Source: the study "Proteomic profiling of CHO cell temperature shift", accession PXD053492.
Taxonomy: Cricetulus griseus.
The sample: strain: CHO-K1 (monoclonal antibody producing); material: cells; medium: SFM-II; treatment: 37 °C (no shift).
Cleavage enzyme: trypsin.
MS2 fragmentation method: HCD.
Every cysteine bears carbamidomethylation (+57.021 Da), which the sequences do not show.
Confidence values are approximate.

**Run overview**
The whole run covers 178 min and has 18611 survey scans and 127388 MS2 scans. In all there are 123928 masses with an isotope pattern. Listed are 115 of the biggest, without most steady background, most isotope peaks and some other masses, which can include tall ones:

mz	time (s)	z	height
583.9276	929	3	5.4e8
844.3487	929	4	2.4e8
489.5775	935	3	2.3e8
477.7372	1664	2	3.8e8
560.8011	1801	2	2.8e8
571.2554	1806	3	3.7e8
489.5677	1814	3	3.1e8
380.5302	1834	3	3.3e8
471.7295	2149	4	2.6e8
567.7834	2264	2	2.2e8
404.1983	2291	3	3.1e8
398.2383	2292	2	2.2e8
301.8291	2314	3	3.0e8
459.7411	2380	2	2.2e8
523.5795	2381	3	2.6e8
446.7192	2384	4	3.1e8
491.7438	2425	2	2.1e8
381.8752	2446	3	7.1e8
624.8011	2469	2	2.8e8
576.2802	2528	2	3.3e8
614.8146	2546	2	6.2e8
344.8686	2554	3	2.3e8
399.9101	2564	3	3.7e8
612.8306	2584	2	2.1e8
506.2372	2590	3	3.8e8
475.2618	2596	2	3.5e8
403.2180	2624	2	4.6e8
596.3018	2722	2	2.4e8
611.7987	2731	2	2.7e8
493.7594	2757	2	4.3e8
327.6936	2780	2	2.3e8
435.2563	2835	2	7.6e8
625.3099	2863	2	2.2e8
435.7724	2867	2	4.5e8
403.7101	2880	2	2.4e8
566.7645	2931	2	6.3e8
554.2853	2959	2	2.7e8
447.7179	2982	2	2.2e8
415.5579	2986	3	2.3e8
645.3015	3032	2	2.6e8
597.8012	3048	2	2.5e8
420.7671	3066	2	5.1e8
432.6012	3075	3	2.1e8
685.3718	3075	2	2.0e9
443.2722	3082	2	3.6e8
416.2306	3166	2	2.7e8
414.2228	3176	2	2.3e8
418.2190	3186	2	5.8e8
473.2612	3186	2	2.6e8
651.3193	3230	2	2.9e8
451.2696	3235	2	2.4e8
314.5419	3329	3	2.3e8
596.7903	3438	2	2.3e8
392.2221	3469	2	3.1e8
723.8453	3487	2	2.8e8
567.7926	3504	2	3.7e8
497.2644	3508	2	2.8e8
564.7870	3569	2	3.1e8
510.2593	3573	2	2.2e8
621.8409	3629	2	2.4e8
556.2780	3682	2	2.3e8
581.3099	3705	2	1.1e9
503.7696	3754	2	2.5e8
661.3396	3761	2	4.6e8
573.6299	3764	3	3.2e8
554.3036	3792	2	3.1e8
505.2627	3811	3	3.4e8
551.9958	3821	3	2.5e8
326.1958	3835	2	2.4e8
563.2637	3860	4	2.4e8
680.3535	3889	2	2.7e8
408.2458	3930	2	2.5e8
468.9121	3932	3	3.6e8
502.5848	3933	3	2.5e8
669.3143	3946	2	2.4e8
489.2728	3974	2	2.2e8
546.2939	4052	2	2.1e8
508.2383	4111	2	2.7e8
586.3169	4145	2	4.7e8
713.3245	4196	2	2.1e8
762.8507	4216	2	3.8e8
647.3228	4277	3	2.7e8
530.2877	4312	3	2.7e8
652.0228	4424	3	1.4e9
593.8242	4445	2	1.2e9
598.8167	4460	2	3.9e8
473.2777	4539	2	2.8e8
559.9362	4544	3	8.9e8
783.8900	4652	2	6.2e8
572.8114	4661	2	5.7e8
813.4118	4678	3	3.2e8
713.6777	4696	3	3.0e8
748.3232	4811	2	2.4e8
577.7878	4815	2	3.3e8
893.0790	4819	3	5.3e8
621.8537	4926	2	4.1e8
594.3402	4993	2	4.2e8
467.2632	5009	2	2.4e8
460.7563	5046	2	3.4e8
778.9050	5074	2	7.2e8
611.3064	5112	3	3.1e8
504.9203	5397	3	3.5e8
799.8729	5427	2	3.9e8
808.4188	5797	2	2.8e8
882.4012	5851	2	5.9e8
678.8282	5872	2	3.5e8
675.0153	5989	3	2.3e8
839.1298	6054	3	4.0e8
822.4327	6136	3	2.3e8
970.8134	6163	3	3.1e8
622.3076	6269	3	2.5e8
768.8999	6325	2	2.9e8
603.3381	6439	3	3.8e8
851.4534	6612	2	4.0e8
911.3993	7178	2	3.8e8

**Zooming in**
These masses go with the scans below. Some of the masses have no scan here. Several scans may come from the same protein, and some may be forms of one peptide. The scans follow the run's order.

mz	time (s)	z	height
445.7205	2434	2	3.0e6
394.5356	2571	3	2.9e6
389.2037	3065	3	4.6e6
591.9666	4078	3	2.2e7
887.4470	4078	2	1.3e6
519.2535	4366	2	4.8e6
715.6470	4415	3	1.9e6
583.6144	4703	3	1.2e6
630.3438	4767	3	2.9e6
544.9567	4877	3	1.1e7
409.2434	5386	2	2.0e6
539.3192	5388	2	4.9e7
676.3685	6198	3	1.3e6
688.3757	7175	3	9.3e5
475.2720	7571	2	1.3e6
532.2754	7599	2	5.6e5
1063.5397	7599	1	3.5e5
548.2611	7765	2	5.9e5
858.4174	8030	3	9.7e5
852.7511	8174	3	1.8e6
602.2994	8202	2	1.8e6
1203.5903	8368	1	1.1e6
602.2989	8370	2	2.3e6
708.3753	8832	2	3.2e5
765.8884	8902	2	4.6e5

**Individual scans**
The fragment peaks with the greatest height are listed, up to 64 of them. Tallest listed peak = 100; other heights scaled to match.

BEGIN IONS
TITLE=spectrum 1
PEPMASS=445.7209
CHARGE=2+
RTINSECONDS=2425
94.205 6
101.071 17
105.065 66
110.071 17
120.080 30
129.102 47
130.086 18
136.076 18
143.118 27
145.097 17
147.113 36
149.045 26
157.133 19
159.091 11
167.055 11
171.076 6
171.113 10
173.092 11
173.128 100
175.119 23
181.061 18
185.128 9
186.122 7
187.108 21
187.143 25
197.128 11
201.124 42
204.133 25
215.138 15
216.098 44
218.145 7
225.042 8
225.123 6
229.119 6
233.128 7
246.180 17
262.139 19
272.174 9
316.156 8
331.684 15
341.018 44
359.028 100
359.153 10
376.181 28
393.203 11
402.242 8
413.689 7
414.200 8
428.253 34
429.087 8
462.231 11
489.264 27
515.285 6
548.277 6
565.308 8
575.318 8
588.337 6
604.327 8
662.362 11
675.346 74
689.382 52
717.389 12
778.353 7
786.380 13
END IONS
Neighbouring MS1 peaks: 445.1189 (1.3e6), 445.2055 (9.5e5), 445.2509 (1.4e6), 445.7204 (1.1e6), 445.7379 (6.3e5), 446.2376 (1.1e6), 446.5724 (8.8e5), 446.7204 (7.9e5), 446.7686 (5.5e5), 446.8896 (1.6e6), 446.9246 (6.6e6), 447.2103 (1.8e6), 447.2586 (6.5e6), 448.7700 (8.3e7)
Fragment assignments:
immonium Q 101.071
y(1)-H2O 129.102
y(1)-NH3 130.086
y(1) 147.113
immonium W 159.091
b(2) 216.098
y(2) 262.139
y(3)-NH3 359.153
y(3) 376.181
y(6)-H2O++ 393.203
y(4) 489.264
y(5) 675.346
y(6)-NH3 786.380
Best candidate: SQWLNDK - almost certain
From: glutathione transferase (H671_1g2858, A0A061IPJ5)

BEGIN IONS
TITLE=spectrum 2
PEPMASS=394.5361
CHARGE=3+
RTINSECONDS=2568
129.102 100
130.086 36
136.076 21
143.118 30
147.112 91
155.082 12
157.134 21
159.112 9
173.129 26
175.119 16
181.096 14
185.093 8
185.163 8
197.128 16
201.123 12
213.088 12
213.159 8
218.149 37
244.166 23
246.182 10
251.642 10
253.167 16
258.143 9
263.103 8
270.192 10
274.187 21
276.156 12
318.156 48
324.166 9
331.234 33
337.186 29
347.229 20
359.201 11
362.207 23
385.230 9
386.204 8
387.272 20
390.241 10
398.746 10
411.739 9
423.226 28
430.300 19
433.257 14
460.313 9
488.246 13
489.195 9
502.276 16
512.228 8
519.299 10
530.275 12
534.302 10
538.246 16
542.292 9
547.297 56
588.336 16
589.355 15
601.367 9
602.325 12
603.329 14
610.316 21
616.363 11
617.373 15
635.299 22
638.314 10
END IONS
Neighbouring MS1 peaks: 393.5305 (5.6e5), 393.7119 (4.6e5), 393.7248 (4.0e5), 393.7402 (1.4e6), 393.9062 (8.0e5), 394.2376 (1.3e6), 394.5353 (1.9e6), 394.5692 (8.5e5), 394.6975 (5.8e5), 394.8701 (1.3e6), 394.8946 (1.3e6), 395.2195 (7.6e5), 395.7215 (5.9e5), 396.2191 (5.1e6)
Fragment assignments:
y(1)-H2O 129.102
y(1)-NH3 130.086
immonium Y 136.076
y(1) 147.112
b(2)-NH3 253.167
y(2)-H2O 258.143
b(2) 270.192
y(2) 276.156
y(5)++ 318.156
y(3) 423.226
b(3) 433.257
int(PDFE) 489.195
b(4)-NH3 530.275
y(4) 538.246
b(4) 547.297
y(5) 635.299
Best candidate: LRYNPDFEK - almost certain
From: a variant or close relative of glutathione transferase (H671_1g2858, A0A061IPJ5)

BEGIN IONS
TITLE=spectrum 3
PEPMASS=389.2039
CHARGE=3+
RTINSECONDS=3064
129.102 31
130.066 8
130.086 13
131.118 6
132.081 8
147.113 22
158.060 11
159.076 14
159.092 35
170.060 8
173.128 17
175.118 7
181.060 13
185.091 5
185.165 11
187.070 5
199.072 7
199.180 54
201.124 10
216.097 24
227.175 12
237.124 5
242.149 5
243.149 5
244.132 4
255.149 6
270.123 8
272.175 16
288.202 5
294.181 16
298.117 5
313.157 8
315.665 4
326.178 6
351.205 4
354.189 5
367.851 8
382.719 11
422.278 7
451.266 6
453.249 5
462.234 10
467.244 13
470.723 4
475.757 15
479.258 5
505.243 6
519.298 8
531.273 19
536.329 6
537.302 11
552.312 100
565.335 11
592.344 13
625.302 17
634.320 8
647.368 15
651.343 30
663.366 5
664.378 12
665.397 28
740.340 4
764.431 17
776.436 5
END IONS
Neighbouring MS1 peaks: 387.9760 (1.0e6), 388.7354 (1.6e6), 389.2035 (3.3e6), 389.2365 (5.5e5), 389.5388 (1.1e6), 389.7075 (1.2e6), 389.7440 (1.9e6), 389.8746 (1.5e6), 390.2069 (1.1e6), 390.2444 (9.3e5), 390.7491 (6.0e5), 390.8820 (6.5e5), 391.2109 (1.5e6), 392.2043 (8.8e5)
Relative to scan 1, the neutral mass is about 275.16 Da heavier. Shared peaks include that scan's b(2) and y(1). Shifted by that mass: scan 1's y(2) to 537.302 (y(4) here), y(3) to 651.343 (y(5) here), y(4) to 764.431 (y(6) here).
Fragment assignments:
y(1)-H2O 129.102
y(1)-NH3 130.086
y(1) 147.113
immonium W 159.092
b(2)-NH3 199.072
b(2) 216.097
y(2) 294.181
y(5)++ 326.178
y(6)++ 382.719
y(3) 422.278
y(7)-NH3++ 467.244
y(7)++ 475.757
int(NDKF) 505.243
y(4)-H2O 519.298
y(8)-NH3++ 531.273
y(4) 537.302
y(5)-NH3 634.320
y(5) 651.343
y(6) 764.431
Best candidate: SQWLNDKFK - almost certain
From: glutathione transferase (H671_1g2858, A0A061IPJ5)

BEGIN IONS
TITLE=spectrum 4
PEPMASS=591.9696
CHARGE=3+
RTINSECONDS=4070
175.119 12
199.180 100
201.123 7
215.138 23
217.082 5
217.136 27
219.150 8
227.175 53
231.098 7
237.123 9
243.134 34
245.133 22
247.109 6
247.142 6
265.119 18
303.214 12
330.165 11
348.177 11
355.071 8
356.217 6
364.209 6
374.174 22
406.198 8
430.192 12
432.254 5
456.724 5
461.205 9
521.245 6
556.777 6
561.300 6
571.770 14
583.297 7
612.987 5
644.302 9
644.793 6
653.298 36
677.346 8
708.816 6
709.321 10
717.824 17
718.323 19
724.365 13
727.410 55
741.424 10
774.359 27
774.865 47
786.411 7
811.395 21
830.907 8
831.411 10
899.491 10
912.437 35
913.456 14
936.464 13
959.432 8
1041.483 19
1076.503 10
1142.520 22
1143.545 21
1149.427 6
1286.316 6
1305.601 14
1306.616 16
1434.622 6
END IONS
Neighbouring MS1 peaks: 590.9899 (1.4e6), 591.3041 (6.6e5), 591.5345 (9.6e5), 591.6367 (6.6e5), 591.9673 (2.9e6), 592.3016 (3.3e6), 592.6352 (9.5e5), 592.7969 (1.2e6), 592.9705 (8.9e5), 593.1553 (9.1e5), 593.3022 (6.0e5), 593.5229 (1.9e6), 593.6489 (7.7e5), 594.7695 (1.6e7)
Fragment assignments:
y(1) 175.119
a(2) 199.180
int(LE-CO) 215.138
b(2) 227.175
int(TE) 231.098
int(YT-CO) 237.123
int(LE) 243.134
int(YT-H2O) 247.109
int(YT) 265.119
y(2) 303.214
int(LLE) 356.217
y(6)++ 406.198
y(3) 432.254
y(7)++ 456.724
y(8)++ 521.245
y(4) 561.300
y(9)++ 571.770
y(10)-H2O++ 644.302
y(10)-NH3++ 644.793
y(10)++ 653.298
y(11)-H2O++ 708.816
y(11)-NH3++ 709.321
y(11)++ 717.824
y(11)++ isotope 718.323
y(5) 724.365
y(12)++ 774.359
y(12)++ isotope 774.865
y(6) 811.395
y(13)++ 830.907
y(13)++ isotope 831.411
y(7) 912.437
y(8) 1041.483
y(9) 1142.520
y(10) 1305.601
y(11) 1434.622
Best candidate: LLLEYTETSYEEKR - almost certain
From: glutathione transferase (H671_1g2858, A0A061IPJ5)

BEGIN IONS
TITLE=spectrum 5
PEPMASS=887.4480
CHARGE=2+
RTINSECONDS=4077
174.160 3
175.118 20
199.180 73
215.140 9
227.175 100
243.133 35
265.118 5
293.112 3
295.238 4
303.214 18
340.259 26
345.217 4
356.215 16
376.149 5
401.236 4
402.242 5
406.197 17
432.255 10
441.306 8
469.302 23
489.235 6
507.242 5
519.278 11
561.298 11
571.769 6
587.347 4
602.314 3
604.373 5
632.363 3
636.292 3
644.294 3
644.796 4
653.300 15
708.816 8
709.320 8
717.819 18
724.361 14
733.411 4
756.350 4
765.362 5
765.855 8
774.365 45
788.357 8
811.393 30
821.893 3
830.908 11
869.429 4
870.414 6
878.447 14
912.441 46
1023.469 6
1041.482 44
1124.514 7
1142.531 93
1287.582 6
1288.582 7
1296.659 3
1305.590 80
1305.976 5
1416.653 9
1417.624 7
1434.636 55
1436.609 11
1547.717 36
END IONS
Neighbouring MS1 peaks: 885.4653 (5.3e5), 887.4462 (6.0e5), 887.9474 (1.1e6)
Same neutral mass as scan 4, in a different charge state and at about the same time. Recurring here: that scan's y(9), y(9)++, y(10), y(10)++, y(11), y(11)++, y(12)++ and y(13)++.
Fragment assignments:
y(1) 175.118
a(2) 199.180
int(LE-CO) 215.140
b(2) 227.175
int(LE) 243.133
int(YT) 265.118
int(EY) 293.112
y(2) 303.214
b(3) 340.259
int(LLE) 356.215
int(LEY) 406.197
y(3) 432.255
a(4) 441.306
b(4) 469.302
int(LEYT) 507.242
int(LLEY) 519.278
y(4) 561.298
y(9)++ 571.769
a(5) 604.373
b(5) 632.363
y(10)-H2O++ 644.294
y(10)-H2O++ isotope 644.796
y(10)++ 653.300
y(11)-H2O++ 708.816
y(11)-H2O++ isotope 709.320
y(11)++ 717.819
y(5) 724.361
b(6) 733.411
y(12)-H2O++ 765.362
y(12)-NH3++ 765.855
y(12)++ 774.365
y(6) 811.393
y(13)-H2O++ 821.893
y(13)++ 830.908
prec-H2O++ 878.447
y(7) 912.441
y(8)-H2O 1023.469
y(8) 1041.482
y(9)-H2O 1124.514
y(9) 1142.531
y(10)-H2O 1287.582
y(10)-H2O isotope 1288.582
y(10) 1305.590
y(11) 1434.636
y(12) 1547.717
Best candidate: LLLEYTETSYEEKR - almost certain
From: glutathione transferase (H671_1g2858, A0A061IPJ5)

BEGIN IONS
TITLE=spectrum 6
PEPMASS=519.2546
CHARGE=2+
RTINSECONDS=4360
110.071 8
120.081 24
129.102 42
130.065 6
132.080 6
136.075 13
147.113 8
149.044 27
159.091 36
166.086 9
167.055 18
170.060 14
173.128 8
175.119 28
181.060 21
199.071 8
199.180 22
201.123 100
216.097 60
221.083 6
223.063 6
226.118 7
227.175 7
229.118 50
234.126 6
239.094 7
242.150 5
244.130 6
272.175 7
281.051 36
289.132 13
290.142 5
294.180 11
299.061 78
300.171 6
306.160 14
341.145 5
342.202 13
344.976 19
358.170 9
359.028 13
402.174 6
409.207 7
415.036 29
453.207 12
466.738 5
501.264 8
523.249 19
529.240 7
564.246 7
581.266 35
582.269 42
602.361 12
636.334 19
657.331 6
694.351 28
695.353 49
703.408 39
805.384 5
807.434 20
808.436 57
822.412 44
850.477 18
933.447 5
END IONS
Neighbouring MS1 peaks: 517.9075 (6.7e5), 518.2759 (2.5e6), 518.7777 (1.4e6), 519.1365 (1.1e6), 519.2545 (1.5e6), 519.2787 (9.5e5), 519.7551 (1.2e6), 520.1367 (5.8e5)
Compared with scan 3, this peptide measures about 128.10 Da lighter. Shared peaks include scan 3's b(2). Shifted by that mass: that scan's y(2) to 166.086 (y(1) here), y(3) to 294.180 (y(2) here), y(4) to 409.207 (y(3) here), y(5) to 523.249 (y(4) here), y(6) to 636.334 (y(5) here).
Fragment assignments:
immonium F 120.081
immonium W 159.091
y(1) 166.086
b(2)-NH3 199.071
b(2) 216.097
y(2) 294.180
int(NDK) 358.170
b(3) 402.174
y(3) 409.207
y(7)-H2O++ 466.738
y(4) 523.249
int(WLND) 529.240
y(5) 636.334
y(6)-NH3 805.384
y(6) 822.412
y(7)-NH3 933.447
Best candidate: SQWLNDKF - almost certain
From: glutathione transferase (H671_1g2858, A0A061IPJ5)

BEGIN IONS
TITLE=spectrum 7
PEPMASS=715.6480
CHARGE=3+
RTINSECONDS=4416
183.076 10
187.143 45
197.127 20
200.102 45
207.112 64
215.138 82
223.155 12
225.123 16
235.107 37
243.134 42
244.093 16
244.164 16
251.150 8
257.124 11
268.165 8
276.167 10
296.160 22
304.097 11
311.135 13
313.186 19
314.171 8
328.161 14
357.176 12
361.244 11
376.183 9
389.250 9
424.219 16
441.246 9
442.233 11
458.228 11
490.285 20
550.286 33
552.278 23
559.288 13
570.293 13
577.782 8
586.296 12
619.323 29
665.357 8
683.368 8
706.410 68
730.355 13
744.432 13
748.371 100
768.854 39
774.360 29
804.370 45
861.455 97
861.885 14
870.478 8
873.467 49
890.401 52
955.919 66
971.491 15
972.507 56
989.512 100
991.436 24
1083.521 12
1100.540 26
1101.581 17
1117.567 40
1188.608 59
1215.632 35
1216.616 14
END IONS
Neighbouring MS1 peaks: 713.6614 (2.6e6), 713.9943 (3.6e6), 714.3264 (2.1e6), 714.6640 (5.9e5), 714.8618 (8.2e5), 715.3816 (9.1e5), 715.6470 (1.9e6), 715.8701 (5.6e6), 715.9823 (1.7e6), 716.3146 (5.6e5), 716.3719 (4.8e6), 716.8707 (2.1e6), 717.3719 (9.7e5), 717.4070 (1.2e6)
Fragment assignments:
a(2) 207.112
b(2) 235.107
y(3) 376.183
y(12)++ 768.854
y(13)++ 804.370
y(14)++ 861.885
y(15)++ 890.401
y(16)++ 955.919
y(17)++ 991.436
Best candidate: YAMGDAPDYDRSQWLNDK - highly likely
From: glutathione transferase (H671_1g2858, A0A061IPJ5)

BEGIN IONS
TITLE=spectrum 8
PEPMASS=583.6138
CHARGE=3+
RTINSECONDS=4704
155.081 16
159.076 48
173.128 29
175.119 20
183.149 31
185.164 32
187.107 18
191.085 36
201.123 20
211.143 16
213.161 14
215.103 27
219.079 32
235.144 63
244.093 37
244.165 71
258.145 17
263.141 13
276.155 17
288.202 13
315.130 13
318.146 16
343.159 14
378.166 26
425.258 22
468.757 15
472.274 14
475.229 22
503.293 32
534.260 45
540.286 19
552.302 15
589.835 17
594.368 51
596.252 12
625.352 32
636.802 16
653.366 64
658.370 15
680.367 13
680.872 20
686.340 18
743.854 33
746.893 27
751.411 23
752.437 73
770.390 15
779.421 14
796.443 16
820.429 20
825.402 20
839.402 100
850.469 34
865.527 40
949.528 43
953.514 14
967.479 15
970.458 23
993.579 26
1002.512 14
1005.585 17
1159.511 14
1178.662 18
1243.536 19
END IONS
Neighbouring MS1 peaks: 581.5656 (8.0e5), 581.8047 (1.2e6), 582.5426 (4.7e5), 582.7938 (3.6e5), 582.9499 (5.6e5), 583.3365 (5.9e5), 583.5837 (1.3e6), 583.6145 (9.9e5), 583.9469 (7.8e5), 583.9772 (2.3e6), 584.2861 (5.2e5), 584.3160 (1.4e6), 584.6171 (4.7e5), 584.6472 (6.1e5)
Fragment assignments:
y(3)++ 187.107
a(2) 235.144
y(2) 244.165
b(2) 263.141
b(3) 378.166
y(10)++ 636.802
y(11)++ 686.340
y(12)++ 743.854
b(8) 970.458
y(9) 1159.511
Best candidate: VYDVLDQHQMFEPK - almost certain
From: glutathione transferase (H671_1g2858, A0A061IPJ5)

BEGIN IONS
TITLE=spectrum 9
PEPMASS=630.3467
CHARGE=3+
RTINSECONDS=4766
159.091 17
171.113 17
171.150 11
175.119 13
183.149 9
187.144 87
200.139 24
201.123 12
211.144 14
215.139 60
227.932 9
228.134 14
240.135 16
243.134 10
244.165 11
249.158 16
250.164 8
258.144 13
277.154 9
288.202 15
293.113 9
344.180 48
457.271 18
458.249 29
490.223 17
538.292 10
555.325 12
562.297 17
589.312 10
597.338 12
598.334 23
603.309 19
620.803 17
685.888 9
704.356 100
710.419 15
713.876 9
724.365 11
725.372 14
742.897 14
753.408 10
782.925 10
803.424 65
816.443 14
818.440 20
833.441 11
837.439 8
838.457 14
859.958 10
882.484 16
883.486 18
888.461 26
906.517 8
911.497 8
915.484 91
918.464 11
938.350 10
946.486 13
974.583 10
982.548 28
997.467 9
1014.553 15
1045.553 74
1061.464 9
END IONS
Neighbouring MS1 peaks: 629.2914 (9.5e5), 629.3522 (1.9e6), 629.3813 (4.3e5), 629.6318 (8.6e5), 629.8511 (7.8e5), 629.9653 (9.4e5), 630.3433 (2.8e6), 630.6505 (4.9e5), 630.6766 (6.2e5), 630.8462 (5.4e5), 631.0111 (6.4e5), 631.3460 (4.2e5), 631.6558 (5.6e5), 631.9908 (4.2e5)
Fragment assignments:
b(2) 171.113
y(1) 175.119
b(3)-H2O 240.135
b(3) 258.144
y(2) 288.202
y(8)++ 458.249
y(12)++ 685.888
y(13)++ 742.897
y(14)++ 816.443
y(7) 818.440
y(15)++ 859.958
y(16)++ 888.461
y(8) 915.484
y(9) 1014.553
Best candidate: LGSFNLDKVPNSTEVIR - highly likely
From: DNA repair protein XRCC4 (XRCC4, G3HKI1)

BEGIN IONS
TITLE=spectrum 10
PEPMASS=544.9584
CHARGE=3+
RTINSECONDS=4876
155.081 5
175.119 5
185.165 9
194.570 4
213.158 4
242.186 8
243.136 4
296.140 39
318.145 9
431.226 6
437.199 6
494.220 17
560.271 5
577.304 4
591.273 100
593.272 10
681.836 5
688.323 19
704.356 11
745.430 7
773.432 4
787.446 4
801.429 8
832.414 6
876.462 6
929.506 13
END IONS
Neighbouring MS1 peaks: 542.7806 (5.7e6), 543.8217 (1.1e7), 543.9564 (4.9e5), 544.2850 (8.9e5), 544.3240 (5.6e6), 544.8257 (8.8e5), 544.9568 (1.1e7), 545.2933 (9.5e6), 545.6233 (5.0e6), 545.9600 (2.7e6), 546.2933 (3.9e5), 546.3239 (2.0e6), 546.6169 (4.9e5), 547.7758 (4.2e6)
Fragment assignments:
int(PG) 155.081
y(1) 175.119
b(2) 242.186
int(LE) 243.136
y(5)++ 296.140
int(PGY) 318.145
int(PGYL) 431.226
y(3) 437.199
y(4) 494.220
int(PGYLE) 560.271
y(5) 591.273
int(PGYLEQ) 688.323
y(6) 704.356
y(7) 832.414
b(8) 929.506
Best candidate: LKPGYLEQLPGMMR - almost certain
From: glutathione transferase (H671_1g2858, A0A061IPJ5)

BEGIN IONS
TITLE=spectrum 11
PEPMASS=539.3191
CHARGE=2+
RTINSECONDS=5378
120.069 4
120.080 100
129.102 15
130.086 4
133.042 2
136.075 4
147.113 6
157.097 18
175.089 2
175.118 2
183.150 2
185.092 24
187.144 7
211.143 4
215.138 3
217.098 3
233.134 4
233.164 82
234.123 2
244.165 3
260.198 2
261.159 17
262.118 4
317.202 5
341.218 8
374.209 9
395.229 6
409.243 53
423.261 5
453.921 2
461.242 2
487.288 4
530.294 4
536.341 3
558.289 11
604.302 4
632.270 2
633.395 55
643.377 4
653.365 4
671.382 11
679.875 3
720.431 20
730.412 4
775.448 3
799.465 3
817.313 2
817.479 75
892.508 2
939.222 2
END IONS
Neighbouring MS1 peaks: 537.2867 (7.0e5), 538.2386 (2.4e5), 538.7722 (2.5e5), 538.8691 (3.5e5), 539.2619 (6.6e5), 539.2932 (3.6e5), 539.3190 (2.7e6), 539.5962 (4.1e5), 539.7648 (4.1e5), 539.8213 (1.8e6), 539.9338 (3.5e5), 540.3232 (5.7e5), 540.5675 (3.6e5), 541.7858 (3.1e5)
Fragment assignments:
immonium F 120.080
y(1)-H2O 129.102
y(1)-NH3 130.086
immonium Y 136.075
y(1) 147.113
int(PS-CO) 157.097
int(LP-CO) 183.150
int(PS) 185.092
int(LP) 211.143
a(2) 233.164
y(2) 260.198
b(2) 261.159
y(5)++ 317.202
int(PLY) 374.209
int(LPSP) 395.229
y(7)++ 409.243
y(3) 423.261
int(PLYL) 487.288
y(4) 536.341
int(PSPLY) 558.289
y(5) 633.395
y(6) 720.431
y(7)-H2O 799.465
y(7) 817.479
Best candidate: FLPSPLYLK - almost certain
From: a variant or close relative of glutathione transferase (H671_1g2858, A0A061IPJ5)

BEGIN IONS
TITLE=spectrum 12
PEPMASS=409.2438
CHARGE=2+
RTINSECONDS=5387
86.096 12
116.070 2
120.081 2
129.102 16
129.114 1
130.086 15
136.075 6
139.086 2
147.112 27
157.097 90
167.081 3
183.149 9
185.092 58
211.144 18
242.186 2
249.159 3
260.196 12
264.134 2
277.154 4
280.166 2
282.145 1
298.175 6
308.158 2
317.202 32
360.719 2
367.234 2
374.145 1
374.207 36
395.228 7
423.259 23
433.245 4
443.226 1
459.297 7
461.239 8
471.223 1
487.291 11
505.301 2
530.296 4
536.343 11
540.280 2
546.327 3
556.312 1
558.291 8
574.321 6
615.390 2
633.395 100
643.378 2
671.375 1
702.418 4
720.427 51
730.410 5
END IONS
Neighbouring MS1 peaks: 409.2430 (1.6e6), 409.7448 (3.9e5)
Against scan 11, the neutral mass is about 260.15 Da lighter. The two peak together, so the shorter may have broken off the longer in the ion source. Recurring here: that scan's y(1), y(2), y(3), y(4), y(5), y(5)++ and y(6).
Fragment assignments:
immonium L/I 86.096
y(1)-H2O 129.102
y(1)-NH3 130.086
immonium Y 136.075
y(1) 147.112
a(2) 157.097
b(2)-H2O 167.081
int(PL-CO) 183.149
b(2) 185.092
int(PL) 211.144
y(2)-H2O 242.186
int(LY-CO) 249.159
y(2) 260.196
b(3)-H2O 264.134
int(LY) 277.154
int(SPL-H2O) 280.166
b(3) 282.145
int(SPL) 298.175
y(5)++ 317.202
y(6)++ 360.719
a(4) 367.234
int(PLY) 374.207
b(4) 395.228
y(3) 423.259
int(SPLY) 461.239
int(PLYL) 487.291
a(5) 530.296
y(4) 536.343
b(5)-H2O 540.280
b(5) 558.291
y(5) 633.395
a(6) 643.378
b(6) 671.375
y(6)-H2O 702.418
y(6) 720.427
Best candidate: PSPLYLK - almost certain
From: a variant or close relative of glutathione transferase (H671_1g2858, A0A061IPJ5)

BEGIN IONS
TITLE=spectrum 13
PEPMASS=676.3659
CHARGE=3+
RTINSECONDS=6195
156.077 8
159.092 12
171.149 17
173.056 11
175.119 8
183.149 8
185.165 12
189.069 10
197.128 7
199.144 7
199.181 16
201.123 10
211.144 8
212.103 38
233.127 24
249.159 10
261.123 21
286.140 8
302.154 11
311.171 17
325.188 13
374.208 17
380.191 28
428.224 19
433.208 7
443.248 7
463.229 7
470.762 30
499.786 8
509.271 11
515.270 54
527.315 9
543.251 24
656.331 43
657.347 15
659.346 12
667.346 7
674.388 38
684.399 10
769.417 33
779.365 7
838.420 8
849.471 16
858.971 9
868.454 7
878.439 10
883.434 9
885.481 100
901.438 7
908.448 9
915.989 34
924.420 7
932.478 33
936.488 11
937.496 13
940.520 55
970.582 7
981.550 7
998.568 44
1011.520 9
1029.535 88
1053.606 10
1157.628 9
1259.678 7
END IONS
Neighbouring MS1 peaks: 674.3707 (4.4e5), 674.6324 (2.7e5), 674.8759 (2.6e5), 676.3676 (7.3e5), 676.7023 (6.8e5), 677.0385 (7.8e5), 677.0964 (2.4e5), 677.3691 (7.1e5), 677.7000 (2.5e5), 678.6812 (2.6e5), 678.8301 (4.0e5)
Fragment assignments:
int(DG) 173.056
int(LP-CO) 183.149
int(LP) 211.144
int(PN) 212.103
int(PY-CO) 233.127
int(PY) 261.123
int(GLD) 286.140
int(PNL) 325.188
int(LPY) 374.208
y(4) 428.224
int(GLDF) 433.208
b(8)++ 443.248
b(9)++ 499.786
y(9)++ 515.270
b(5) 527.315
y(5) 543.251
y(6) 656.331
b(6) 674.388
y(7) 769.417
b(8)-NH3 868.454
b(8) 885.481
y(8) 932.478
b(9) 998.568
y(9)-H2O 1011.520
y(9) 1029.535
Best candidate: KLGLDFPNLPYLIDGSHK - almost certain
From: glutathione transferase (H671_1g2858, A0A061IPJ5)

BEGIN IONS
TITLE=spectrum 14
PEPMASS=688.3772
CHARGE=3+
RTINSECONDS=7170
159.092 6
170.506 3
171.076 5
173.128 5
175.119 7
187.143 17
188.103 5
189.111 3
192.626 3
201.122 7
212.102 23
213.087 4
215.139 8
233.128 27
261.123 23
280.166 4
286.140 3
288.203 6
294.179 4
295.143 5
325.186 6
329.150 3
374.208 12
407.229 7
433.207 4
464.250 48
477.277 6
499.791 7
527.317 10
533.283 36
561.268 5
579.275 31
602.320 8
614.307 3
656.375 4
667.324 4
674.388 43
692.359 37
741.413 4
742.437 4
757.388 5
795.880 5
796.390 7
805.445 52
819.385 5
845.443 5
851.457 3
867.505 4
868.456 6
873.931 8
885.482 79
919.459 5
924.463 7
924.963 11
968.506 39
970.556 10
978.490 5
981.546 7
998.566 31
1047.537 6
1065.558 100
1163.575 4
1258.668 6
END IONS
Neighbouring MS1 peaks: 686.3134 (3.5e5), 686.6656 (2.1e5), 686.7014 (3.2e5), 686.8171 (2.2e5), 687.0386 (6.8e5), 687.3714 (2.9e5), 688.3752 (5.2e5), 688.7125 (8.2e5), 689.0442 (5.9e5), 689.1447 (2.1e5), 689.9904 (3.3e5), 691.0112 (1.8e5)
Fragment assignments:
int(PN) 212.102
int(PY-CO) 233.128
int(PY) 261.123
int(GLD) 286.140
int(PNL) 325.186
int(LPY) 374.208
y(3) 407.229
int(GLDF) 433.207
y(4) 464.250
b(9)++ 499.791
b(5) 527.317
y(9)++ 533.283
y(5)-H2O 561.268
y(5) 579.275
int(PYLID) 602.320
b(6)-H2O 656.375
b(6) 674.388
y(6) 692.359
y(7) 805.445
b(8)-NH3 868.456
b(8) 885.482
y(8) 968.506
b(9)-NH3 981.546
b(9) 998.566
y(9)-H2O 1047.537
y(9) 1065.558
b(11) 1258.668
Best candidate: KLGLDFPNLPYLIDGPYK - almost certain
From: glutathione transferase (H671_1g2858, A0A061IPJ5)

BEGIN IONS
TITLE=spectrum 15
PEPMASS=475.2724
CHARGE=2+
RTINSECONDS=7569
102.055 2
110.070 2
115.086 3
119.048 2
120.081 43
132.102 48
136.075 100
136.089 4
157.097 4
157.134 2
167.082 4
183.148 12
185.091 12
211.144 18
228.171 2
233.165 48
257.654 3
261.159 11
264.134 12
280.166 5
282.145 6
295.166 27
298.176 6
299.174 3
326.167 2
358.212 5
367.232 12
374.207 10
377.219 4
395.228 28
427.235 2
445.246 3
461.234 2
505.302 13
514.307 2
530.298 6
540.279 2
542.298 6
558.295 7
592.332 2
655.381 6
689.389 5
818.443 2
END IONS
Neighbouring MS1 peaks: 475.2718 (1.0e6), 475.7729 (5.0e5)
Compared with scan 11, this peptide measures about 128.09 Da lighter. Recurring here: scan 11's b(2). Shifted by that mass: scan 11's y(2) to 132.102 (y(1) here), y(3) to 295.166 (y(2) here), y(5) to 505.302 (y(4) here), y(6) to 592.332 (y(5) here), y(7) to 689.389 (y(6) here).
Fragment assignments:
immonium F 120.081
y(1) 132.102
immonium Y 136.075
int(PS-CO) 157.097
int(PS-H2O) 167.082
int(LP-CO) 183.148
int(PS) 185.091
int(LP) 211.144
a(2) 233.165
b(2) 261.159
int(PSP-H2O) 264.134
int(LPS-H2O) 280.166
int(PSP) 282.145
y(2) 295.166
int(LPS) 298.176
b(3) 358.212
int(PLY) 374.207
int(LPSP) 395.228
b(4)-H2O 427.235
b(4) 445.246
y(4) 505.302
b(5) 542.298
int(PSPLY) 558.295
y(5) 592.332
b(6) 655.381
y(6) 689.389
b(7) 818.443
Best candidate: FLPSPLYL - almost certain
From: a variant or close relative of glutathione transferase (H671_1g2858, A0A061IPJ5)

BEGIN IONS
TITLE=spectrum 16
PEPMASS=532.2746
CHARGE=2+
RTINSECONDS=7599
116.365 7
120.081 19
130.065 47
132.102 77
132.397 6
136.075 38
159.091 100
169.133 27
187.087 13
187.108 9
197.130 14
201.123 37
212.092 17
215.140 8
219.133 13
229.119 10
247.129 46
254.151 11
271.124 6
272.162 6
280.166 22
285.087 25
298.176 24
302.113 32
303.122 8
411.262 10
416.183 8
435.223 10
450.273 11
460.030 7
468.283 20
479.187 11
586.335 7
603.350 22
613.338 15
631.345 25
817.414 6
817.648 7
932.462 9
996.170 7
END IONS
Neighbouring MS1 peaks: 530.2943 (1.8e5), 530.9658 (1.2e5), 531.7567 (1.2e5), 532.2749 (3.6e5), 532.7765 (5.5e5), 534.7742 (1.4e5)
Fragment assignments:
y(1) 132.102
immonium Y 136.075
immonium W 159.091
a(2) 169.133
b(2) 197.130
int(VT) 201.123
int(TL) 215.140
y(2)-H2O 229.119
y(2) 247.129
int(TLG-H2O) 254.151
int(TLG) 272.162
b(3)-H2O 280.166
b(3) 298.176
int(WD) 302.113
b(4) 411.262
int(TLGY) 435.223
b(5)-H2O 450.273
b(5) 468.283
a(6) 603.350
b(6)-H2O 613.338
b(6) 631.345
b(7) 817.414
b(8) 932.462
Best candidate: PVTLGYWDI - almost certain
From: glutathione transferase (H671_1g2858, A0A061IPJ5)

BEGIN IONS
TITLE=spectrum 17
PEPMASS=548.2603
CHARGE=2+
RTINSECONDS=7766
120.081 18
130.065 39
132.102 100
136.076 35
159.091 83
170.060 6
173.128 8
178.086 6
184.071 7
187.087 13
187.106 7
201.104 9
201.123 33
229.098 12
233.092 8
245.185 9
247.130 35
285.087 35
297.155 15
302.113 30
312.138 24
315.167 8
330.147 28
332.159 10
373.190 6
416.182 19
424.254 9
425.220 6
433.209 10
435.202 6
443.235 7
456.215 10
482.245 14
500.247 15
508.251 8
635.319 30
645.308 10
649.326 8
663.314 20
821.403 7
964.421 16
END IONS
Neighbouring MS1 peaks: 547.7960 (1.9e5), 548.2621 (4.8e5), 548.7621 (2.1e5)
Fragment assignments:
y(1) 132.102
immonium Y 136.076
immonium W 159.091
a(2) 201.104
b(2) 229.098
y(2) 247.130
int(WD) 302.113
b(3)-H2O 312.138
b(3) 330.147
b(4)-H2O 425.220
y(3) 433.209
b(4) 443.235
b(5)-H2O 482.245
b(5) 500.247
a(6) 635.319
b(6)-H2O 645.308
b(6) 663.314
b(8) 964.421
Best candidate: PMTLGYWDI - almost certain
From: glutathione transferase (H671_1g2858, A0A061IPJ5)

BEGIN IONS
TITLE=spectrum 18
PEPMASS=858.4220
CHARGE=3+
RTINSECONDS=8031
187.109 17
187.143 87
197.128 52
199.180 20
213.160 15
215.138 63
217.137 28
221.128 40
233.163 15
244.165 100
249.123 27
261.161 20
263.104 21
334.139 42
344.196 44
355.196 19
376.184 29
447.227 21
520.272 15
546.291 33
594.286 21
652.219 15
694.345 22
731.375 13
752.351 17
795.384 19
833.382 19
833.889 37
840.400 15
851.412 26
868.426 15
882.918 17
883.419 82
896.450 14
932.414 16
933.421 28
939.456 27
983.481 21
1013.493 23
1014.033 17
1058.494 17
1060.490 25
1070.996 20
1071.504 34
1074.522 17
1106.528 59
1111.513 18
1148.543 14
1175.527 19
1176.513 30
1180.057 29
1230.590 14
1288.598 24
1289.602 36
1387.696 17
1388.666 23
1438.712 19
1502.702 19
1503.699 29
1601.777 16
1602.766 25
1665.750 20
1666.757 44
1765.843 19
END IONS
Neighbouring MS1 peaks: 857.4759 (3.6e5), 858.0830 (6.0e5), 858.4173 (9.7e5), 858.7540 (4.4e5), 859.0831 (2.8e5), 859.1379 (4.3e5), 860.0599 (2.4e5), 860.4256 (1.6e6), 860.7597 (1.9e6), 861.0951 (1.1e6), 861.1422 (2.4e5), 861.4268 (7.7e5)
Fragment assignments:
y(3)++ 187.109
a(2) 187.143
b(2)-H2O 197.128
b(2) 215.138
y(2) 244.165
int(FAD) 334.139
b(3)-H2O 344.196
y(3)-H2O 355.196
int(DFL) 376.184
int(ADFL) 447.227
y(4) 520.272
y(11)++ 694.345
y(6)-CH4SO 731.375
y(6) 795.384
y(13)++ 833.382
y(13)++ isotope 833.889
y(7)-CH4SO 868.426
y(14)++ 882.918
y(14)++ isotope 883.419
y(7) 932.414
y(7) isotope 933.421
y(15)++ 939.456
y(8) 1060.490
y(9)-CH4SO 1111.513
y(9) 1175.527
y(10) 1288.598
y(10) isotope 1289.602
y(12) 1502.702
y(12) isotope 1503.699
y(13) 1665.750
y(13) isotope 1666.757
Best candidate: ITFADFLVYDVLDQHQM[+15.9949]FEPK selected as M+1 - almost certain
From: glutathione transferase (H671_1g2858, A0A061IPJ5)

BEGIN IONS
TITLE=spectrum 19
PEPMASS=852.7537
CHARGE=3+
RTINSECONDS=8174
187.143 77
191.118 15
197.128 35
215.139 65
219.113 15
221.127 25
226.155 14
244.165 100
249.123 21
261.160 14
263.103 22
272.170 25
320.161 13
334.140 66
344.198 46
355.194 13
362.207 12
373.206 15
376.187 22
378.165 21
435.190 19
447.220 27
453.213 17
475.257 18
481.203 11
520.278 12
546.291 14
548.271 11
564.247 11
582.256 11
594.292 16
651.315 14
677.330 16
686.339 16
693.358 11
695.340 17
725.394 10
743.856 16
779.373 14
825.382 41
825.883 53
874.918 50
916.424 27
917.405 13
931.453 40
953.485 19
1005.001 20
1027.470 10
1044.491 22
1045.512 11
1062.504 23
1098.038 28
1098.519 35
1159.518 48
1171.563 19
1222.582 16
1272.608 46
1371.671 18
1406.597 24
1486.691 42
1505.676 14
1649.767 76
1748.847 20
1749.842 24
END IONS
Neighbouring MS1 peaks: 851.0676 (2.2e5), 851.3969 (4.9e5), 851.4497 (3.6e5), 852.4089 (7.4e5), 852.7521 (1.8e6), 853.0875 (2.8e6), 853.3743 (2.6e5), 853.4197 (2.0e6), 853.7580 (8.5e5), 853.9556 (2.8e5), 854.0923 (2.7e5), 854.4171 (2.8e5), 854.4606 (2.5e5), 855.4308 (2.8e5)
Compared with scan 8, this peptide measures about 807.42 Da heavier. Shared peaks include that scan's y(2), y(9), y(11)++ and y(12)++.
Fragment assignments:
a(2) 187.143
int(FA-CO) 191.118
b(2)-H2O 197.128
b(2) 215.139
int(FA) 219.113
int(TF-CO) 221.127
y(2)-H2O 226.155
y(2) 244.165
int(TF) 249.123
int(FL) 261.160
int(DF) 263.103
int(TFA) 320.161
int(FAD) 334.140
b(3)-H2O 344.198
y(3)-H2O 355.194
b(3) 362.207
y(3) 373.206
int(DFL) 376.187
int(VYD) 378.165
int(TFAD) 435.190
int(ADFL) 447.220
int(DFLV) 475.257
y(4) 520.278
b(5) 548.271
y(5) 651.315
b(6)-H2O 677.330
y(11)++ 686.339
b(6) 695.340
y(12)++ 743.856
y(6) 779.373
y(13)++ 825.382
y(13)++ isotope 825.883
y(14)++ 874.918
y(7) 916.424
y(15)++ 931.453
b(16)++ 953.485
y(16)++ 1005.001
y(8)-NH3 1027.470
y(8) 1044.491
y(17)++ 1062.504
y(18)++ 1098.038
y(9) 1159.518
y(19)++ 1171.563
y(10) 1272.608
y(11) 1371.671
y(12) 1486.691
y(13) 1649.767
y(14) 1748.847
y(14) isotope 1749.842
Best candidate: ITFADFLVYDVLDQHQMFEPK - almost certain
From: glutathione transferase (H671_1g2858, A0A061IPJ5)

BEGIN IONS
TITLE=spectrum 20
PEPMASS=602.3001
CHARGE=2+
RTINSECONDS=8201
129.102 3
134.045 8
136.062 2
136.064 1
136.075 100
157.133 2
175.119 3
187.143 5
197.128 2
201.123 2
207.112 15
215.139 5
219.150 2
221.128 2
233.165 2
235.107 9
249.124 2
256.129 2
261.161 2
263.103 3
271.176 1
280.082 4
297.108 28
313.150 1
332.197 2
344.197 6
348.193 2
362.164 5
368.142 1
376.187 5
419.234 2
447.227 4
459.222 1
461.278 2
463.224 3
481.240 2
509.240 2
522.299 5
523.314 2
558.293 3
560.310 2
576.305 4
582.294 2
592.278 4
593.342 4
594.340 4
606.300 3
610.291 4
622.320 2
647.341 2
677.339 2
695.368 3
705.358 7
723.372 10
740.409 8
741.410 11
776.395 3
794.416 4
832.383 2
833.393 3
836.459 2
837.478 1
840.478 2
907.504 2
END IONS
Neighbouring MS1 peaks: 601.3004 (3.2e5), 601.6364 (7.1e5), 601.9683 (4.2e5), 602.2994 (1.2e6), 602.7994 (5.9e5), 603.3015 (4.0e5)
Fragment assignments:
y(1) 134.045
immonium Y 136.075
a(2) 187.143
b(2)-H2O 197.128
int(AY-CO) 207.112
b(2) 215.139
int(TF-CO) 221.128
int(FI-CO) 233.165
int(AY) 235.107
int(TF) 249.124
int(FI) 261.161
int(DF) 263.103
y(2) 297.108
int(FIA) 332.197
b(3)-H2O 344.197
int(TFV) 348.193
y(3) 368.142
int(DFI) 376.187
int(DFIA) 447.227
b(4) 461.278
y(4)-H2O 463.224
int(FVDF) 509.240
b(5)-H2O 558.293
b(5) 576.305
y(5)-H2O 610.291
b(6)-H2O 705.358
b(6) 723.372
b(7) 836.459
b(8) 907.504
Best candidate: ITFVDFIAYD - about even or ITFVDFLAYD - about even
Mass alone cannot separate the I and L versions.
From: glutathione transferase (H671_1g2858, A0A061IPJ5)

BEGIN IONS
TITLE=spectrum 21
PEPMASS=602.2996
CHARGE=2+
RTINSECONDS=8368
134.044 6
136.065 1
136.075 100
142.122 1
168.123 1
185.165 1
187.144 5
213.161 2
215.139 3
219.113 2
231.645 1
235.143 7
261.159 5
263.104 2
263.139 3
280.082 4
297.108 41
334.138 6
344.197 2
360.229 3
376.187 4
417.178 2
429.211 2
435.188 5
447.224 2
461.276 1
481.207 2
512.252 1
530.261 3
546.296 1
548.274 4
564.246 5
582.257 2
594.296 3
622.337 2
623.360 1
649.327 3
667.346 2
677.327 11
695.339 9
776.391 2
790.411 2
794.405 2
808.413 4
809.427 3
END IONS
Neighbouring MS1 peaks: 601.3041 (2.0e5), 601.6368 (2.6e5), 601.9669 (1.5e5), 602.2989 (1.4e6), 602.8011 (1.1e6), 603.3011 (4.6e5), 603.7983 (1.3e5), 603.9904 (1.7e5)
Compared with scan 19, the neutral mass is about 1352.65 Da lighter. Recurring here: that scan's b(2), b(5) and b(6). Shifted by that mass: scan 19's y(13) to 297.108 (y(2) here).
Fragment assignments:
y(1) 134.044
immonium Y 136.075
int(LV-CO) 185.165
a(2) 187.144
int(LV) 213.161
b(2) 215.139
int(FA) 219.113
int(VY-CO) 235.143
int(FL) 261.159
int(DF) 263.104
int(VY) 263.139
y(2) 297.108
int(FAD) 334.138
b(3)-H2O 344.197
int(FLV) 360.229
int(DFL) 376.187
int(TFAD) 435.188
int(ADFL) 447.224
int(FADF) 481.207
b(5)-H2O 530.261
b(5) 548.274
a(6) 667.346
b(6)-H2O 677.327
b(6) 695.339
b(7)-H2O 790.411
Best candidate: ITFADFLVYD - almost certain
From: glutathione transferase (H671_1g2858, A0A061IPJ5)

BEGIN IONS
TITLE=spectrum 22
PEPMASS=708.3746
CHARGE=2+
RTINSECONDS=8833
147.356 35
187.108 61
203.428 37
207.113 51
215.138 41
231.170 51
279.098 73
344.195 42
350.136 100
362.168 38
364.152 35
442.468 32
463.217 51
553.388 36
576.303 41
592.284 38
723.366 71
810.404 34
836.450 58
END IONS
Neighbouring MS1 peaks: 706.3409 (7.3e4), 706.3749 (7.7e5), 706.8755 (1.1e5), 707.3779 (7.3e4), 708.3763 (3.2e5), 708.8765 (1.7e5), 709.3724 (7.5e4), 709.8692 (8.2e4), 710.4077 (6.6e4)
Fragment assignments:
b(2) 215.138
y(2) 231.170
b(3)-H2O 344.195
int(AYD) 350.136
int(FVD) 362.168
int(TFVD) 463.217
b(5) 576.303
b(6) 723.366
b(7) 836.450
Best candidate: ITFVDFIAYDVL - highly likely
From: glutathione transferase (H671_1g2858, A0A061IPJ5)

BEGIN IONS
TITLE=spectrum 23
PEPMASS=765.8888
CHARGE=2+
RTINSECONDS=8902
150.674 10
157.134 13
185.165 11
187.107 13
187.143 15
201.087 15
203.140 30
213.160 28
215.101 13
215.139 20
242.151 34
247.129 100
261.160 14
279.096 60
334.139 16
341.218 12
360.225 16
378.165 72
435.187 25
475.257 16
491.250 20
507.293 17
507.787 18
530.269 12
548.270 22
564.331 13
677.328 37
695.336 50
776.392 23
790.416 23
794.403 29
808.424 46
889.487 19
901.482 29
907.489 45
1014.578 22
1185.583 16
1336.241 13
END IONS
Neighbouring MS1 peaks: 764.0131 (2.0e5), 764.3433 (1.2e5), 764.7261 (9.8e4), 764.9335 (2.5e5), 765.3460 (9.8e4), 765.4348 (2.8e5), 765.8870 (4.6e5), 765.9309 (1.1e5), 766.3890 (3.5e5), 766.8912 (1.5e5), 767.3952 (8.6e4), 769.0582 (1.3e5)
Relative to scan 21, this peptide measures about 327.18 Da heavier. Recurring here: scan 21's b(2), b(5) and b(6).
Fragment assignments:
int(LV-CO) 185.165
int(DV-CO) 187.107
a(2) 187.143
int(LV) 213.160
int(DV) 215.101
b(2) 215.139
y(2) 247.129
int(FL) 261.160
int(YD) 279.096
int(FAD) 334.139
int(FLV) 360.225
int(VYD) 378.165
int(TFAD) 435.187
int(DFLV) 475.257
int(LVYD) 491.250
b(5) 548.270
b(6)-H2O 677.328
b(6) 695.336
b(7)-H2O 790.416
b(7) 808.424
b(8)-H2O 889.487
b(8) 907.489
b(10) 1185.583
Best candidate: ITFADFLVYDVLD - almost certain
From: glutathione transferase (H671_1g2858, A0A061IPJ5)

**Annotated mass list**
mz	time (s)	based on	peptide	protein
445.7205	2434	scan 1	SQWLNDK	glutathione transferase (A0A061IPJ5)
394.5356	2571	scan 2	LRYNPDFEK	a variant or close relative of glutathione transferase (A0A061IPJ5)
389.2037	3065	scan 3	SQWLNDKFK	glutathione transferase (A0A061IPJ5)
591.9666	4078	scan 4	LLLEYTETSYEEKR	glutathione transferase (A0A061IPJ5)
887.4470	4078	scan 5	LLLEYTETSYEEKR	glutathione transferase (A0A061IPJ5)
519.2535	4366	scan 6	SQWLNDKF	glutathione transferase (A0A061IPJ5)
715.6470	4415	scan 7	YAMGDAPDYDRSQWLNDK	glutathione transferase (A0A061IPJ5)
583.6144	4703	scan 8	VYDVLDQHQMFEPK	glutathione transferase (A0A061IPJ5)
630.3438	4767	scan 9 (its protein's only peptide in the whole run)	LGSFNLDKVPNSTEVIR	XRCC4 (rests on one peptide)
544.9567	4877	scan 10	LKPGYLEQLPGMMR	glutathione transferase (A0A061IPJ5)
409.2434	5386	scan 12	PSPLYLK	a variant or close relative of glutathione transferase (A0A061IPJ5)
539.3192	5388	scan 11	FLPSPLYLK	a variant or close relative of glutathione transferase (A0A061IPJ5)
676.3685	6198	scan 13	KLGLDFPNLPYLIDGSHK	glutathione transferase (A0A061IPJ5)
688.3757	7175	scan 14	KLGLDFPNLPYLIDGPYK	glutathione transferase (A0A061IPJ5)
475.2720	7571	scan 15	FLPSPLYL	a variant or close relative of glutathione transferase (A0A061IPJ5)
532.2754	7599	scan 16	PVTLGYWDI	glutathione transferase (A0A061IPJ5)
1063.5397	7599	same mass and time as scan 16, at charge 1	PVTLGYWDI	glutathione transferase (A0A061IPJ5)
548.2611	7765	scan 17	PMTLGYWDI	glutathione transferase (A0A061IPJ5)
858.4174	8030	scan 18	ITFADFLVYDVLDQHQM[+15.9949]FEPK selected as M+1	glutathione transferase (A0A061IPJ5)
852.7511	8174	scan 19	ITFADFLVYDVLDQHQMFEPK	glutathione transferase (A0A061IPJ5)
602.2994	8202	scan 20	ITFVDFIAYD (I or L uncertain)	glutathione transferase (A0A061IPJ5)
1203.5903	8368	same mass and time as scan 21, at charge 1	ITFADFLVYD	glutathione transferase (A0A061IPJ5)
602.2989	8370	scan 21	ITFADFLVYD	glutathione transferase (A0A061IPJ5)
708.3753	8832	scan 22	ITFVDFIAYDVL	glutathione transferase (A0A061IPJ5)
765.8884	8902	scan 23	ITFADFLVYDVLD	glutathione transferase (A0A061IPJ5)

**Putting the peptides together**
- Scans 1, 2, 3, 4, 5, 6, 7, 8, 10, 11, 12, 13, 14, 15, 16, 17, 18, 19, 20, 21, 22 and 23: 20 peptides of glutathione transferase (H671_1g2858, A0A061IPJ5) or of its close relatives.